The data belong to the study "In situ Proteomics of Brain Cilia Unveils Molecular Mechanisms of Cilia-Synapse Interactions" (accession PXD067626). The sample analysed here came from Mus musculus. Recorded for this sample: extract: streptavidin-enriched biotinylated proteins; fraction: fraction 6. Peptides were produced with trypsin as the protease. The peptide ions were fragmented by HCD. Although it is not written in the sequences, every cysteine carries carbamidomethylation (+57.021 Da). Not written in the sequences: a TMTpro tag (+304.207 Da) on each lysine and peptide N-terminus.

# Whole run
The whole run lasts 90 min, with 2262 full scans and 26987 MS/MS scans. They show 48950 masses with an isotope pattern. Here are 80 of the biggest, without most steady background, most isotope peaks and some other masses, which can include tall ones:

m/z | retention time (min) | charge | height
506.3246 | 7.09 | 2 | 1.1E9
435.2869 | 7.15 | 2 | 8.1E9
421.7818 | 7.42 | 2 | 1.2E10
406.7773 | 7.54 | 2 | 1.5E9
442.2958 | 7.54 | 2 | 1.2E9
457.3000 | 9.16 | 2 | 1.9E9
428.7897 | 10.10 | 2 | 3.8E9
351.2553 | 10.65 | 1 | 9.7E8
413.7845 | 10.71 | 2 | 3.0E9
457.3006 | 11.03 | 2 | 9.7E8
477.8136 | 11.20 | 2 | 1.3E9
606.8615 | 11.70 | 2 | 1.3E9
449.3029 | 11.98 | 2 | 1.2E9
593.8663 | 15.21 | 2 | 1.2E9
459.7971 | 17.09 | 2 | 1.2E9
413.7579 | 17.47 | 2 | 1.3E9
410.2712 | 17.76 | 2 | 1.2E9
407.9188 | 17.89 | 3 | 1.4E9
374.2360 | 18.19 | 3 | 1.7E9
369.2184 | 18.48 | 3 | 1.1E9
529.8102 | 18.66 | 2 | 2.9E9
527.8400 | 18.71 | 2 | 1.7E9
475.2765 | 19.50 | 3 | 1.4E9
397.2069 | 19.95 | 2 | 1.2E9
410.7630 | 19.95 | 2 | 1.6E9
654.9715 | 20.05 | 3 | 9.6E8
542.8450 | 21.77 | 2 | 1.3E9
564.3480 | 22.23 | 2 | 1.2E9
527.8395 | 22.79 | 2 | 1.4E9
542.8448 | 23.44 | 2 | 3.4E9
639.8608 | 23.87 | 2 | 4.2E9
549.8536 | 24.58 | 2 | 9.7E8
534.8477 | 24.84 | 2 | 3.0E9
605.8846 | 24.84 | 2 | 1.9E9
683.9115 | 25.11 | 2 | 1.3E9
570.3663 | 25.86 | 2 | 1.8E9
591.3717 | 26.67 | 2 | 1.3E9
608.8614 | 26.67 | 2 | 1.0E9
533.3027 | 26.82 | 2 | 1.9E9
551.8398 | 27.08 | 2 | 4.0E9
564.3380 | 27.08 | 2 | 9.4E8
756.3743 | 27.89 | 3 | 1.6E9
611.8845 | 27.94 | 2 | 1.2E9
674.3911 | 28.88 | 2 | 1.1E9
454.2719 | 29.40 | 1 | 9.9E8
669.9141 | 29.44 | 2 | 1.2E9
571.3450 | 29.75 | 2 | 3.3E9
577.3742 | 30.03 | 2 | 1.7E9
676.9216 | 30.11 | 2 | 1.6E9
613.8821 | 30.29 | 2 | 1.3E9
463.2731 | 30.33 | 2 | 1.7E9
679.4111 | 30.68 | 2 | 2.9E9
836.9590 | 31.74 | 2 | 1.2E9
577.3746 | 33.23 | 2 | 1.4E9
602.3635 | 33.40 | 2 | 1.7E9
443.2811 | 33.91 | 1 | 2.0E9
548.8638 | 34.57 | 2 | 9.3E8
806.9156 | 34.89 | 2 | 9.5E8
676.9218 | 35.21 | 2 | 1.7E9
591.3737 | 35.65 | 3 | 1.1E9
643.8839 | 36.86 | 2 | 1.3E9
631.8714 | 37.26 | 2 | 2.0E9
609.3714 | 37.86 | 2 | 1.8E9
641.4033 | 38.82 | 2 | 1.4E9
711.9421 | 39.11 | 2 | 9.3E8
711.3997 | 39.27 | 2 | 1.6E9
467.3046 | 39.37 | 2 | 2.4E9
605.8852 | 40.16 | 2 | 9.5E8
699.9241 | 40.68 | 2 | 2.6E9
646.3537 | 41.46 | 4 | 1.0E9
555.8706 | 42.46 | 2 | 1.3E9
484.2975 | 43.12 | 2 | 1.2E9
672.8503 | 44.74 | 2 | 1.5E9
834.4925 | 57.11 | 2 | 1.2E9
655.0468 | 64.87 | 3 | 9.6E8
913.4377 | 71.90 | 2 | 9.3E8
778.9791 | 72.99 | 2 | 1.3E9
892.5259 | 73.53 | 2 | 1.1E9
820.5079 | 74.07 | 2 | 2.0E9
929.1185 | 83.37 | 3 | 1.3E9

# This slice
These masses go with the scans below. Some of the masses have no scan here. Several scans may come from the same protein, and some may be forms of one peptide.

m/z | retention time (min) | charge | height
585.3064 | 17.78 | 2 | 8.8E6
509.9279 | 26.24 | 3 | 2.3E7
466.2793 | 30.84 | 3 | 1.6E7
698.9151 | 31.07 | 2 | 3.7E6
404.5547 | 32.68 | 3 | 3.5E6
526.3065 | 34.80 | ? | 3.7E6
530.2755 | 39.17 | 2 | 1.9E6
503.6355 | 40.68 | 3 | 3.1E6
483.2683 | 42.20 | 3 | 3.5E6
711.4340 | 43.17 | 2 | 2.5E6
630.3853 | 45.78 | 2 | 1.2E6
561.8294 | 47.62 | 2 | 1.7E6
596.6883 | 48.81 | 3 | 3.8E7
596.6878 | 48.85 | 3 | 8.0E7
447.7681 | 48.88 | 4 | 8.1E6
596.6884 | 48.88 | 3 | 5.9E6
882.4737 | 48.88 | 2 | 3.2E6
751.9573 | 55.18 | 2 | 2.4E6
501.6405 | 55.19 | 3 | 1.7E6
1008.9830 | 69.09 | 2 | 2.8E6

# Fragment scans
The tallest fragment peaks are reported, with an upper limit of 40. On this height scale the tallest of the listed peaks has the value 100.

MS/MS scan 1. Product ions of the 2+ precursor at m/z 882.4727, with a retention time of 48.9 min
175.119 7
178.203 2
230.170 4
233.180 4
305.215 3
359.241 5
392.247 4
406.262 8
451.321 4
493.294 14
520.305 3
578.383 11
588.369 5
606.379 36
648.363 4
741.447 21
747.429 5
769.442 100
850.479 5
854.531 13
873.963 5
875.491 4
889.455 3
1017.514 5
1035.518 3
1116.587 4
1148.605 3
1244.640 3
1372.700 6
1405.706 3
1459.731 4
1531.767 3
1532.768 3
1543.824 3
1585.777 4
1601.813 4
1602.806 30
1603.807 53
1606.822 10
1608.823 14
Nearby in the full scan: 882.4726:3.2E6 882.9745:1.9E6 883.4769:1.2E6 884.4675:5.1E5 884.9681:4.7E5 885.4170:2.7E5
Labelled peaks: 175.119 [y1 +R], 359.241 [y3 +AL], 889.455 [y7], 1017.514 [y8 +Q], 1116.587 [y9 +V], 1244.640 [y10 +Q], 1372.700 [y11 +Q], 392.247 [b1 +S], 520.305 [b2 +Q], 648.363 [b3 +Q], 747.429 [b4 +V], 875.491 [b5 +Q], 1035.518 [b6 +C], 1148.605 [b7 +I], 1405.706 [b9 +QE], 873.963 [p-NH3++], 305.215 [intact tag]
Putative peptide: SQQVQCIQEALR
Certainty: confident, 99%
Source protein: Cytoplasmic dynein 1 heavy chain 1 (Dync1h1, Q9JHU4)

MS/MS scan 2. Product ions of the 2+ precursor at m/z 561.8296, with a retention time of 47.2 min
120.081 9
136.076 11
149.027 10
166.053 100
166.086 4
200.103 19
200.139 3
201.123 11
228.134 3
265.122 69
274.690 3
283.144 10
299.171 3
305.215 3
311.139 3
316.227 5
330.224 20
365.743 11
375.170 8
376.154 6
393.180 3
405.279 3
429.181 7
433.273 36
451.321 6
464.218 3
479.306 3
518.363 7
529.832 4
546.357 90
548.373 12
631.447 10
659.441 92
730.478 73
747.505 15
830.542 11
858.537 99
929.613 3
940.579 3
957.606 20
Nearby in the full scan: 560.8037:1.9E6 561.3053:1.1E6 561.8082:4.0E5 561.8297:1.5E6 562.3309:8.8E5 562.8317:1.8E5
Labelled peaks: 166.053 [y1 +M(+15.99)], 265.122 [y2 +V], 393.180 [y3 +Q], 464.218 [y4 +A], 433.273 [b1 +Q], 546.357 [b2 +L], 659.441 [b3 +I], 730.478 [b4 +A], 858.537 [b5 +Q], 957.606 [b6 +V], 201.123 [y2-CH4SO], 375.170 [y3-H2O], 376.154 [y3-NH3], 940.579 [b6-NH3], 405.279 [a1], 518.363 [a2], 631.447 [a3], 830.542 [a5], 929.613 [a6], 529.832 [p-CH4SO++], 200.103 [AQ internal], 200.139 [QV-CO internal], 228.134 [QV internal], 299.171 [AQV internal], 305.215 [intact tag]
Putative peptide: QLIAQVM(+15.99)
Certainty: confident, 99%
Source protein: Cytoplasmic dynein 1 heavy chain 1 (Dync1h1, Q9JHU4)

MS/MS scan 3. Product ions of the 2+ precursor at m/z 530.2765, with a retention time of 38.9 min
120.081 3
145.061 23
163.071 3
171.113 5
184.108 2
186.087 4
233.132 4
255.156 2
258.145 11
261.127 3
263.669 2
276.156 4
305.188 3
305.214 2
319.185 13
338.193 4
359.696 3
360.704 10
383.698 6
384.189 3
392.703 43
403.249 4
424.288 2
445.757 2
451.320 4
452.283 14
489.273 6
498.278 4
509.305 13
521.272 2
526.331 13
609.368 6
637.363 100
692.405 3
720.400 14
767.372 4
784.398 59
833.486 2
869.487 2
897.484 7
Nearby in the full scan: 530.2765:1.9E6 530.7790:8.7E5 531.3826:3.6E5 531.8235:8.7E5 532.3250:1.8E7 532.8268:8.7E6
Labelled peaks: 163.071 [y2 +GS], 276.156 [y3 +L], 452.283 [b1 +F], 509.305 [b2 +G], 637.363 [b3 +Q], 784.398 [b4 +M(+15.99)], 897.484 [b5 +L], 145.061 [y2-H2O], 258.145 [y3-H2O], 720.400 [b4-CH4SO], 767.372 [b4-NH3], 833.486 [b5-CH4SO], 424.288 [a1], 609.368 [a3], 869.487 [a5], 498.278 [p-CH4SO++], 521.272 [p-H2O++], 171.113 [LG internal], 186.087 [GQ internal], 233.132 [M(+15.99)L-CO internal], 261.127 [M(+15.99)L internal], 120.081 [imm F], 305.214 [intact tag]
Putative peptide: FGQM(+15.99)LGS
Certainty: confident, 99%
Source protein: Cytoplasmic dynein 1 heavy chain 1 (Dync1h1, Q9JHU4)

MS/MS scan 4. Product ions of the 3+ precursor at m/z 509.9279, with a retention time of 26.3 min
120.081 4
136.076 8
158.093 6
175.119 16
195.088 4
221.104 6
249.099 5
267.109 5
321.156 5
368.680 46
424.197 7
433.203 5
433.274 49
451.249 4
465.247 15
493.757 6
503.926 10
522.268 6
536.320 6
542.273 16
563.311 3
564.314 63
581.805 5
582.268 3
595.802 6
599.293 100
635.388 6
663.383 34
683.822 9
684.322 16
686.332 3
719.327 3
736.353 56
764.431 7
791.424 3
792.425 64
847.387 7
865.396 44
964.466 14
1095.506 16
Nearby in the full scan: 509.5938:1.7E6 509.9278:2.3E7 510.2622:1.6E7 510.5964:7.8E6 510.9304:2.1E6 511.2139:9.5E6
Labelled peaks: 175.119 [y1 +R], 542.273 [y4 +GFY], 599.293 [y5 +G], 736.353 [y6 +H], 368.680 [y6++], 865.396 [y7 +E], 433.203 [y7++], 964.466 [y8 +V], 1095.506 [y9 +M], 433.274 [b1 +Q], 564.314 [b2 +M], 663.383 [b3 +V], 792.425 [b4 +E], 465.247 [b5++ +H], 493.757 [b6++ +G], 522.268 [b7++ +G], 595.802 [b8++ +F], 158.093 [y1-NH3], 321.156 [y2-NH3], 582.268 [y5-NH3], 719.327 [y6-NH3], 847.387 [y7-H2O], 424.197 [y7-H2O++], 536.320 [a2], 635.388 [a3], 764.431 [a4], 503.926 [p-H2O+++], 195.088 [HG internal], 249.099 [EH-H2O internal], 267.109 [EH internal], 120.081 [imm F], 136.076 [imm Y]
Putative peptide: QMVEHGGFYR
Certainty: confident, 99%
Source protein: Cytoplasmic dynein 1 heavy chain 1 (Dync1h1, Q9JHU4)

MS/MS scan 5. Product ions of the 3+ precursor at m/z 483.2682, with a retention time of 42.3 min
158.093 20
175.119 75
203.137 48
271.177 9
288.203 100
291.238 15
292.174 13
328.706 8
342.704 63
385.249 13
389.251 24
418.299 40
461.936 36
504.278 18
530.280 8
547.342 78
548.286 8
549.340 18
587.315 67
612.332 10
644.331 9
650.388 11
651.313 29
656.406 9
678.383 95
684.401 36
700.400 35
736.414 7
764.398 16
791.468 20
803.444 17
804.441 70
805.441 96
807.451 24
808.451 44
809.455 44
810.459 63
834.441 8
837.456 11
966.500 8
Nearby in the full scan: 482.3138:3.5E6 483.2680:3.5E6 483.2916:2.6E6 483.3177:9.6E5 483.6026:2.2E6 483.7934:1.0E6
Labelled peaks: 175.119 [y1 +R], 389.251 [y3 +LT], 504.278 [y4 +D], 651.313 [y5 +M(+15.99)], 764.398 [y6 +I], 418.299 [b1 +L], 547.342 [b2 +E], 684.401 [b3 +H], 342.704 [b3++], 530.280 [b6++ +IM(+15.99)D], 158.093 [y1-NH3], 587.315 [y5-CH4SO], 700.400 [y6-CH4SO], 837.456 [y7-CH4SO], 966.500 [y8-CH4SO], 656.406 [a3], 461.936 [p-CH4SO+++]
Putative peptide: LEHIM(+15.99)DLTR
Certainty: confident, 99%
Source protein: Cytoplasmic dynein 1 heavy chain 1 (Dync1h1, Q9JHU4)

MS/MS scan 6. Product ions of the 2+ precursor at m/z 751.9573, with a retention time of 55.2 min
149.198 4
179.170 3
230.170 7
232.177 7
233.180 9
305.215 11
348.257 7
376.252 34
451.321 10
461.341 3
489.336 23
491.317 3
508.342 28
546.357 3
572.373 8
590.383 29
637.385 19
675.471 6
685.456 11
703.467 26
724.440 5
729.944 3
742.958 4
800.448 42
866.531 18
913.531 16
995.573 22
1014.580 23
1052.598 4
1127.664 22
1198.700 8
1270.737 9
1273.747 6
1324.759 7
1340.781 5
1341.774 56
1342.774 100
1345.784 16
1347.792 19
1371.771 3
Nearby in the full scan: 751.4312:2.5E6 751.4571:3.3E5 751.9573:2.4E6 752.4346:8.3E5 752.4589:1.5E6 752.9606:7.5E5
Labelled peaks: 451.321 [y1 +K], 508.342 [y2 +G], 637.385 [y3 +E], 800.448 [y4 +Y], 913.531 [y5 +I], 1014.580 [y6 +T], 1127.664 [y7 +L], 376.252 [b1 +A], 489.336 [b2 +L], 590.383 [b3 +T], 703.467 [b4 +I], 866.531 [b5 +Y], 995.573 [b6 +E], 1052.598 [b7 +G], 491.317 [y2-NH3], 572.373 [b3-H2O], 685.456 [b4-H2O], 348.257 [a1], 461.341 [a2], 675.471 [a4], 742.958 [p-H2O++], 305.215 [intact tag]
Putative peptide: ALTIYEGK
Certainty: confident, 99%
Source protein: Cytoplasmic dynein 1 heavy chain 1 (Dync1h1, Q9JHU4)

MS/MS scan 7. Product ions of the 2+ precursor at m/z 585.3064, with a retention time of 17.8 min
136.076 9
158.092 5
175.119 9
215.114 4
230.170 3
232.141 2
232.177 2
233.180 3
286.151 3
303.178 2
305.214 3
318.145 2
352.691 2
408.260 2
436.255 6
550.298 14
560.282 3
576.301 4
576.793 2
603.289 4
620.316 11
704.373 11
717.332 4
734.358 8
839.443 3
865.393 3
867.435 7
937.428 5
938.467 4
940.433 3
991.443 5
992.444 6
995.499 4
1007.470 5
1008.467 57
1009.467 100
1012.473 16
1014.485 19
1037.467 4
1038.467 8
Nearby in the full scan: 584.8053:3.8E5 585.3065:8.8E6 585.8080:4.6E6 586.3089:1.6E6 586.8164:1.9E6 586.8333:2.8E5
Labelled peaks: 175.119 [y1 +R], 232.141 [y2 +G], 303.178 [y3 +A], 620.316 [y6 +PGY], 734.358 [y7 +N], 436.255 [b1 +M], 550.298 [b2 +N], 704.373 [b4 +PG], 867.435 [b5 +Y], 938.467 [b6 +A], 995.499 [b7 +G], 158.092 [y1-NH3], 215.114 [y2-NH3], 286.151 [y3-NH3], 603.289 [y6-NH3], 717.332 [y7-NH3], 408.260 [a1], 839.443 [a5], 576.301 [p-H2O++], 576.793 [p-NH3++], 318.145 [PGY internal], 136.076 [imm Y], 305.214 [intact tag]
Putative peptide: MNPGYAGR
Certainty: confident, 99%
Source protein: Cytoplasmic dynein 1 heavy chain 1 (Dync1h1, Q9JHU4) (or a close relative)

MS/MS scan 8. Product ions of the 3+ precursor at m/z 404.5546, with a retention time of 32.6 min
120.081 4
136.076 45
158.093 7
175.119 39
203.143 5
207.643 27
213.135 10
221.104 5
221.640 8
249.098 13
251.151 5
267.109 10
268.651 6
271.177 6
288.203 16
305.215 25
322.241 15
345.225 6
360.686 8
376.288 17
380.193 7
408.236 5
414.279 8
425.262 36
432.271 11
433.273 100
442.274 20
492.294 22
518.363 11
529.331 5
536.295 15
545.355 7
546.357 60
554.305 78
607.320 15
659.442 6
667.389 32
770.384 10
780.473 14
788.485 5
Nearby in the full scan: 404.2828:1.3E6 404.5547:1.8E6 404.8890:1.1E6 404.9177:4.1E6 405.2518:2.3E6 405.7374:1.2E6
Labelled peaks: 175.119 [y1 +R], 288.203 [y2 +L], 345.225 [y3 +G], 492.294 [y4 +F], 607.320 [y5 +D], 770.384 [y6 +Y], 442.274 [b1 +H], 221.640 [b1++], 360.686 [b3++ +YD], 158.093 [y1-NH3], 271.177 [y2-NH3], 414.279 [a1], 120.081 [imm F], 136.076 [imm Y], 305.215 [intact tag]
Putative peptide: HYDFGLR
Certainty: confident, 99%
Source protein: Cytoplasmic dynein 1 heavy chain 1 (Dync1h1, Q9JHU4) (or a close relative)

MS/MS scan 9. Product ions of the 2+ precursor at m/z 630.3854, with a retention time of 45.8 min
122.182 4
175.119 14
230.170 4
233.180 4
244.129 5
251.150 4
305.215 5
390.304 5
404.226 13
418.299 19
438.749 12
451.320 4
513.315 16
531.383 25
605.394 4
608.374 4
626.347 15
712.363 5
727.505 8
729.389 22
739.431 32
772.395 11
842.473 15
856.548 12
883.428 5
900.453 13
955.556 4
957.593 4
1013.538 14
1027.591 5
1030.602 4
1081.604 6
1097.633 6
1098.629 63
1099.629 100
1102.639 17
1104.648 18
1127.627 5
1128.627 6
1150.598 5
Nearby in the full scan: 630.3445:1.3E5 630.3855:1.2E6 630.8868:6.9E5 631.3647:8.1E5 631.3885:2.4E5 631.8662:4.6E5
Labelled peaks: 175.119 [y1 +R], 404.226 [y3 +TQ], 729.389 [y6 +PVE], 842.473 [y7 +L], 418.299 [b1 +L], 531.383 [b2 +L], 727.505 [b4 +PV], 856.548 [b5 +E], 957.593 [b6 +T], 712.363 [y6-NH3], 390.304 [a1], 305.215 [intact tag]
Putative peptide: LLPVETQR
Certainty: confident, 99%
Source protein: Cytoplasmic dynein 1 heavy chain 1 (Dync1h1, Q9JHU4)

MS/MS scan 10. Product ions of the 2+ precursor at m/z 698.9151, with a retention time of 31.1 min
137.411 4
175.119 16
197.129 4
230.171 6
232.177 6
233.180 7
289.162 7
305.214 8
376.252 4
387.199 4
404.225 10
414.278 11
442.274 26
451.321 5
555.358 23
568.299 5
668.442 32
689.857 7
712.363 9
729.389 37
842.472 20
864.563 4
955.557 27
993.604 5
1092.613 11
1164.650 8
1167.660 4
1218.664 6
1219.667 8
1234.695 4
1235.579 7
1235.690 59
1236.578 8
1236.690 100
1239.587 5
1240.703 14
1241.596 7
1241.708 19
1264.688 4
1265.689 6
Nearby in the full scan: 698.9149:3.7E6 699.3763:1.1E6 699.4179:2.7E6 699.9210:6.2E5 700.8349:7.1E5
Compared with scan 9, the neutral mass is about 137.06 Da heavier. The peaks in common include scan 9's y1, y3, y6 and y7. Shifted by that mass: scan 9's b1 to 555.358 (b2 here), b2 to 668.442 (b3 here), b4 to 864.563 (b5 here), b5 to 993.604 (b6 here).
Labelled peaks: 175.119 [y1 +R], 404.225 [y3 +TQ], 729.389 [y6 +PVE], 842.472 [y7 +L], 955.557 [y8 +L], 442.274 [b1 +H], 555.358 [b2 +L], 668.442 [b3 +L], 864.563 [b5 +PV], 993.604 [b6 +E], 387.199 [y3-NH3], 712.363 [y6-NH3], 414.278 [a1], 197.129 [PV internal], 305.214 [intact tag]
Putative peptide: HLLPVETQR
Certainty: confident, 99%
Source protein: Cytoplasmic dynein 1 heavy chain 1 (Dync1h1, Q9JHU4)

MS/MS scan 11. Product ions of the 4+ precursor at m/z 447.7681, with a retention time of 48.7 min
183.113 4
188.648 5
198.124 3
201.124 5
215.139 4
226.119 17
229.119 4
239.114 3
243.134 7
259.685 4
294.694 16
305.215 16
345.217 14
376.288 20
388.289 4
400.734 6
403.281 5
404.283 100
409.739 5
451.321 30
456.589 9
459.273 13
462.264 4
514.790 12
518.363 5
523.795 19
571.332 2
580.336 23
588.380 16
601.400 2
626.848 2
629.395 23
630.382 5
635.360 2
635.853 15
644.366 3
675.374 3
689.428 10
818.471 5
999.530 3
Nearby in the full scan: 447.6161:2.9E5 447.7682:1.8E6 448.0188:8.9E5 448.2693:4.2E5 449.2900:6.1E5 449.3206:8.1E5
Labelled peaks: 451.321 [y1 +K], 588.380 [y2 +H], 294.694 [y2++], 689.428 [y3 +T], 345.217 [y3++], 818.471 [y4 +E], 409.739 [y4++], 459.273 [y5++ +V], 523.795 [y6++ +E], 580.336 [y7++ +I], 644.366 [y8++ +Q], 462.264 [y9+++ +P], 404.283 [b1 +V], 629.395 [b3 +PQ], 400.734 [y4-H2O++], 514.790 [y6-H2O++], 571.332 [y7-H2O++], 635.360 [y8-H2O++], 635.853 [y8-NH3++], 376.288 [a1], 601.400 [a3], 198.124 [PQ-CO internal], 201.124 [EV-CO internal], 215.139 [IE-CO internal], 226.119 [PQ internal], 229.119 [EV internal], 239.114 [TH internal], 243.134 [IE internal], 305.215 [intact tag]
Putative peptide: VPQIEVETHK
Certainty: confident, 99%
Source protein: Cytoplasmic dynein 1 heavy chain 1 (Dync1h1, Q9JHU4)

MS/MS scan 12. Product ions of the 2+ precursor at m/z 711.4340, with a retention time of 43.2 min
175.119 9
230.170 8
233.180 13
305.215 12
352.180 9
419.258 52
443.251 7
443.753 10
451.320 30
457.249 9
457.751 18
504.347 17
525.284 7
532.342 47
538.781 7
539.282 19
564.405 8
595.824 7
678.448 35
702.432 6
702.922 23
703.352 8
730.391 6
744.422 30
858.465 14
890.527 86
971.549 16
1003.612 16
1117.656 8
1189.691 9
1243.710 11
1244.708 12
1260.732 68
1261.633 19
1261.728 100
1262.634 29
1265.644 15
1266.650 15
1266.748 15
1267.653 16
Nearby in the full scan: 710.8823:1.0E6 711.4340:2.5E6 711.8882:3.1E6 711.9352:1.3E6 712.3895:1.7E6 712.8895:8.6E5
Labelled peaks: 451.320 [y1 +K], 564.405 [y2 +L], 678.448 [y3 +N], 890.527 [y5 +PD], 1003.612 [y6 +L], 419.258 [b1 +N], 532.342 [b2 +L], 744.422 [b4 +PD], 858.465 [b5 +N], 971.549 [b6 +L], 504.347 [a2], 702.432 [p-H2O++], 702.922 [p-NH3++], 305.215 [intact tag]
Putative peptide: NLPDNLK
Certainty: probable, 95%
Source protein: Cytoplasmic dynein 1 heavy chain 1 (Dync1h1, Q9JHU4)

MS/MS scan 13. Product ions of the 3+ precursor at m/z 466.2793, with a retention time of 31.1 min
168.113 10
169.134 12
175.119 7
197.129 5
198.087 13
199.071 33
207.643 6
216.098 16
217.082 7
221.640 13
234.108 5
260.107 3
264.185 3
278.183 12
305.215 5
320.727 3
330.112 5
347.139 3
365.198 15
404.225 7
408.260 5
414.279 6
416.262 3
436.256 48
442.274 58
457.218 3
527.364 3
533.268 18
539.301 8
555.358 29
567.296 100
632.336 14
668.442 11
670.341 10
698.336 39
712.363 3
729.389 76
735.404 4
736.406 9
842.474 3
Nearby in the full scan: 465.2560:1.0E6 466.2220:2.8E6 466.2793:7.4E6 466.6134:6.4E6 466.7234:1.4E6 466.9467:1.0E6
Same neutral mass as scan 10, at another charge and at about the same time. Shared peaks include that scan's b1, b2, b3, y1, y3, y6 and y7.
Labelled peaks: 175.119 [y1 +R], 404.225 [y3 +TQ], 533.268 [y4 +E], 632.336 [y5 +V], 729.389 [y6 +P], 365.198 [y6++], 842.474 [y7 +L], 442.274 [b1 +H], 221.640 [b1++], 555.358 [b2 +L], 278.183 [b2++], 668.442 [b3 +L], 712.363 [y6-NH3], 414.279 [a1], 527.364 [a2], 169.134 [PV-CO internal], 197.129 [PV internal], 305.215 [intact tag]
Putative peptide: HLLPVETQR
Certainty: confident, 99%
Source protein: Cytoplasmic dynein 1 heavy chain 1 (Dync1h1, Q9JHU4)

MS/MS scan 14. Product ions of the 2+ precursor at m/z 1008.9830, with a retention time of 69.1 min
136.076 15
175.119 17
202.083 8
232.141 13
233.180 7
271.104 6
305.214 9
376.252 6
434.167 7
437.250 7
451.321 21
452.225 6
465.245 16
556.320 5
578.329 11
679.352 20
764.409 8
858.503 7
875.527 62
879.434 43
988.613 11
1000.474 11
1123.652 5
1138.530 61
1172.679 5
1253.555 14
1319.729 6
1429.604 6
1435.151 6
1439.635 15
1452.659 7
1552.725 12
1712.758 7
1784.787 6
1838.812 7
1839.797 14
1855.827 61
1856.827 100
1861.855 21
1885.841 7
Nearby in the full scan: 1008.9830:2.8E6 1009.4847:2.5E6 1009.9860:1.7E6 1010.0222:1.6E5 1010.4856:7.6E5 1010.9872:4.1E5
Labelled peaks: 175.119 [y1 +R], 452.225 [y3 +YN], 679.352 [y5 +NI], 1253.555 [y10], 1439.635 [y11 +W], 1552.725 [y12 +L], 465.245 [b1 +C], 578.329 [b2 +L], 764.409 [b3 +W], 879.434 [b4 +D], 1138.530 [b6 +MQ], 1452.659 [b9 +AEN], 437.250 [a1], 1000.474 [p-NH3++], 136.076 [imm Y], 305.214 [intact tag]
Putative peptide: CLWDMQAENIYNR
Certainty: confident, 99%
Source protein: Cytoplasmic dynein 1 heavy chain 1 (Dync1h1, Q9JHU4)

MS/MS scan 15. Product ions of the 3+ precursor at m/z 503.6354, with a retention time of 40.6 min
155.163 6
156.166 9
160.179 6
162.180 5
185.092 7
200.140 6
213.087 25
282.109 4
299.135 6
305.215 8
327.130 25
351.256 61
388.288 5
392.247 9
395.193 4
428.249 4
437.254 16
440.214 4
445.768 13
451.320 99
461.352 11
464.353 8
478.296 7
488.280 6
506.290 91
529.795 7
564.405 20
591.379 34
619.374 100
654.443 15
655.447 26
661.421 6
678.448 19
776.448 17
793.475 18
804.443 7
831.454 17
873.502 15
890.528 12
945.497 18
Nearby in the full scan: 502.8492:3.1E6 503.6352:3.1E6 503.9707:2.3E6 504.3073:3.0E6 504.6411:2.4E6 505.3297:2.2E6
Compared with scan 12, this peptide measures about 87.03 Da heavier. Recurring here: scan 12's y1, y2, y3 and y5. Shifted by that mass: scan 12's b1 to 506.290 (b2 here), b2 to 619.374 (b3 here), b4 to 831.454 (b5 here), b5 to 945.497 (b6 here).
Labelled peaks: 451.320 [y1 +K], 564.405 [y2 +L], 678.448 [y3 +N], 793.475 [y4 +D], 890.528 [y5 +P], 445.768 [y5++], 392.247 [b1 +S], 506.290 [b2 +N], 619.374 [b3 +L], 831.454 [b5 +PD], 945.497 [b6 +N], 661.421 [y3-NH3], 776.448 [y4-NH3], 873.502 [y5-NH3], 437.254 [y5-NH3++], 488.280 [b2-H2O], 478.296 [a2], 591.379 [a3], 185.092 [PD-CO internal], 213.087 [PD internal], 327.130 [PDN internal], 440.214 [NLPD internal], 305.215 [intact tag]
Putative peptide: SNLPDNLK
Certainty: confident, 99%
Source protein: Cytoplasmic dynein 1 heavy chain 1 (Dync1h1, Q9JHU4)

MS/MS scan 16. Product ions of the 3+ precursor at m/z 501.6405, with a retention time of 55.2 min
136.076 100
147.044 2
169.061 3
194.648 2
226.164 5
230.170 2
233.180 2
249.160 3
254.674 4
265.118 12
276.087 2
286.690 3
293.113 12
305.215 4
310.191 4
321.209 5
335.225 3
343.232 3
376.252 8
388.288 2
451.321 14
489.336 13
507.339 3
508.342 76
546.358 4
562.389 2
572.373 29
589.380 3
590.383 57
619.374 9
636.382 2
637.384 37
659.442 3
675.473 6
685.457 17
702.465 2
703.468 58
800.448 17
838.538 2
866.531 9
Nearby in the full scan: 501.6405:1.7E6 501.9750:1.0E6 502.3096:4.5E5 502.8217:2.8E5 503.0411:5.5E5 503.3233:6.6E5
The same neutral mass as scan 6, in a different charge state and at about the same time. The peaks in common include scan 6's b2, b3, b4, b5, y1, y2, y3 and y4.
Labelled peaks: 451.321 [y1 +K], 226.164 [y1++], 508.342 [y2 +G], 254.674 [y2++], 637.384 [y3 +E], 800.448 [y4 +Y], 376.252 [b1 +A], 489.336 [b2 +L], 590.383 [b3 +T], 703.468 [b4 +I], 866.531 [b5 +Y], 619.374 [y3-H2O], 310.191 [y3-H2O++], 572.373 [b3-H2O], 685.457 [b4-H2O], 562.389 [a3], 675.473 [a4], 838.538 [a5], 265.118 [YE-CO internal], 293.113 [YE internal], 136.076 [imm Y], 305.215 [intact tag]
Putative peptide: ALTIYEGK
Certainty: confident, 99%
Source protein: Cytoplasmic dynein 1 heavy chain 1 (Dync1h1, Q9JHU4)

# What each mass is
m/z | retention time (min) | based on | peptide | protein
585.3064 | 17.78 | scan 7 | MNPGYAGR | Dync1h1 (or a close relative)
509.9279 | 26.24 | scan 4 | QMVEHGGFYR | Dync1h1
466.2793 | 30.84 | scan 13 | HLLPVETQR | Dync1h1
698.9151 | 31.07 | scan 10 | HLLPVETQR | Dync1h1
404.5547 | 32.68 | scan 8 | HYDFGLR | Dync1h1 (or a close relative)
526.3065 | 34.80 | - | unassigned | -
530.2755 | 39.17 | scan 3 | FGQM(+15.99)LGS | Dync1h1
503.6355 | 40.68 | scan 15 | SNLPDNLK | Dync1h1
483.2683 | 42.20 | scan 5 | LEHIM(+15.99)DLTR | Dync1h1
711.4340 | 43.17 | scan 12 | NLPDNLK | Dync1h1
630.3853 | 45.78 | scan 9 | LLPVETQR | Dync1h1
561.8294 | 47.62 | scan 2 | QLIAQVM(+15.99) | Dync1h1
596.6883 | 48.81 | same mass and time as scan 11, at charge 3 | VPQIEVETHK | Dync1h1
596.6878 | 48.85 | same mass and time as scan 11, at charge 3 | VPQIEVETHK | Dync1h1
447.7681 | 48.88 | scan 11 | VPQIEVETHK | Dync1h1
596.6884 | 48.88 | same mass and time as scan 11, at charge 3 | VPQIEVETHK | Dync1h1
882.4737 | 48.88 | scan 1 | SQQVQCIQEALR | Dync1h1
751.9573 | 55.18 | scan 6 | ALTIYEGK | Dync1h1
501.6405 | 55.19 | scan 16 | ALTIYEGK | Dync1h1
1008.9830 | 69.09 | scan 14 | CLWDMQAENIYNR | Dync1h1

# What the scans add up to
- Scans 1, 2, 3, 4, 5, 6, 7, 8, 9, 10, 11, 12, 13, 14, 15 and 16: 14 peptides of Cytoplasmic dynein 1 heavy chain 1 (Dync1h1, Q9JHU4). These scans cover residues 1057-1069, 1129-1135, 1277-1284, 1557-1565, 1970-1981, 2016-2031, 2045-2051, 2083-2089, 2441-2449, 2550-2559 and 2683-2692 of its 4644 residues. 2 of the peptides could also come from a close relative.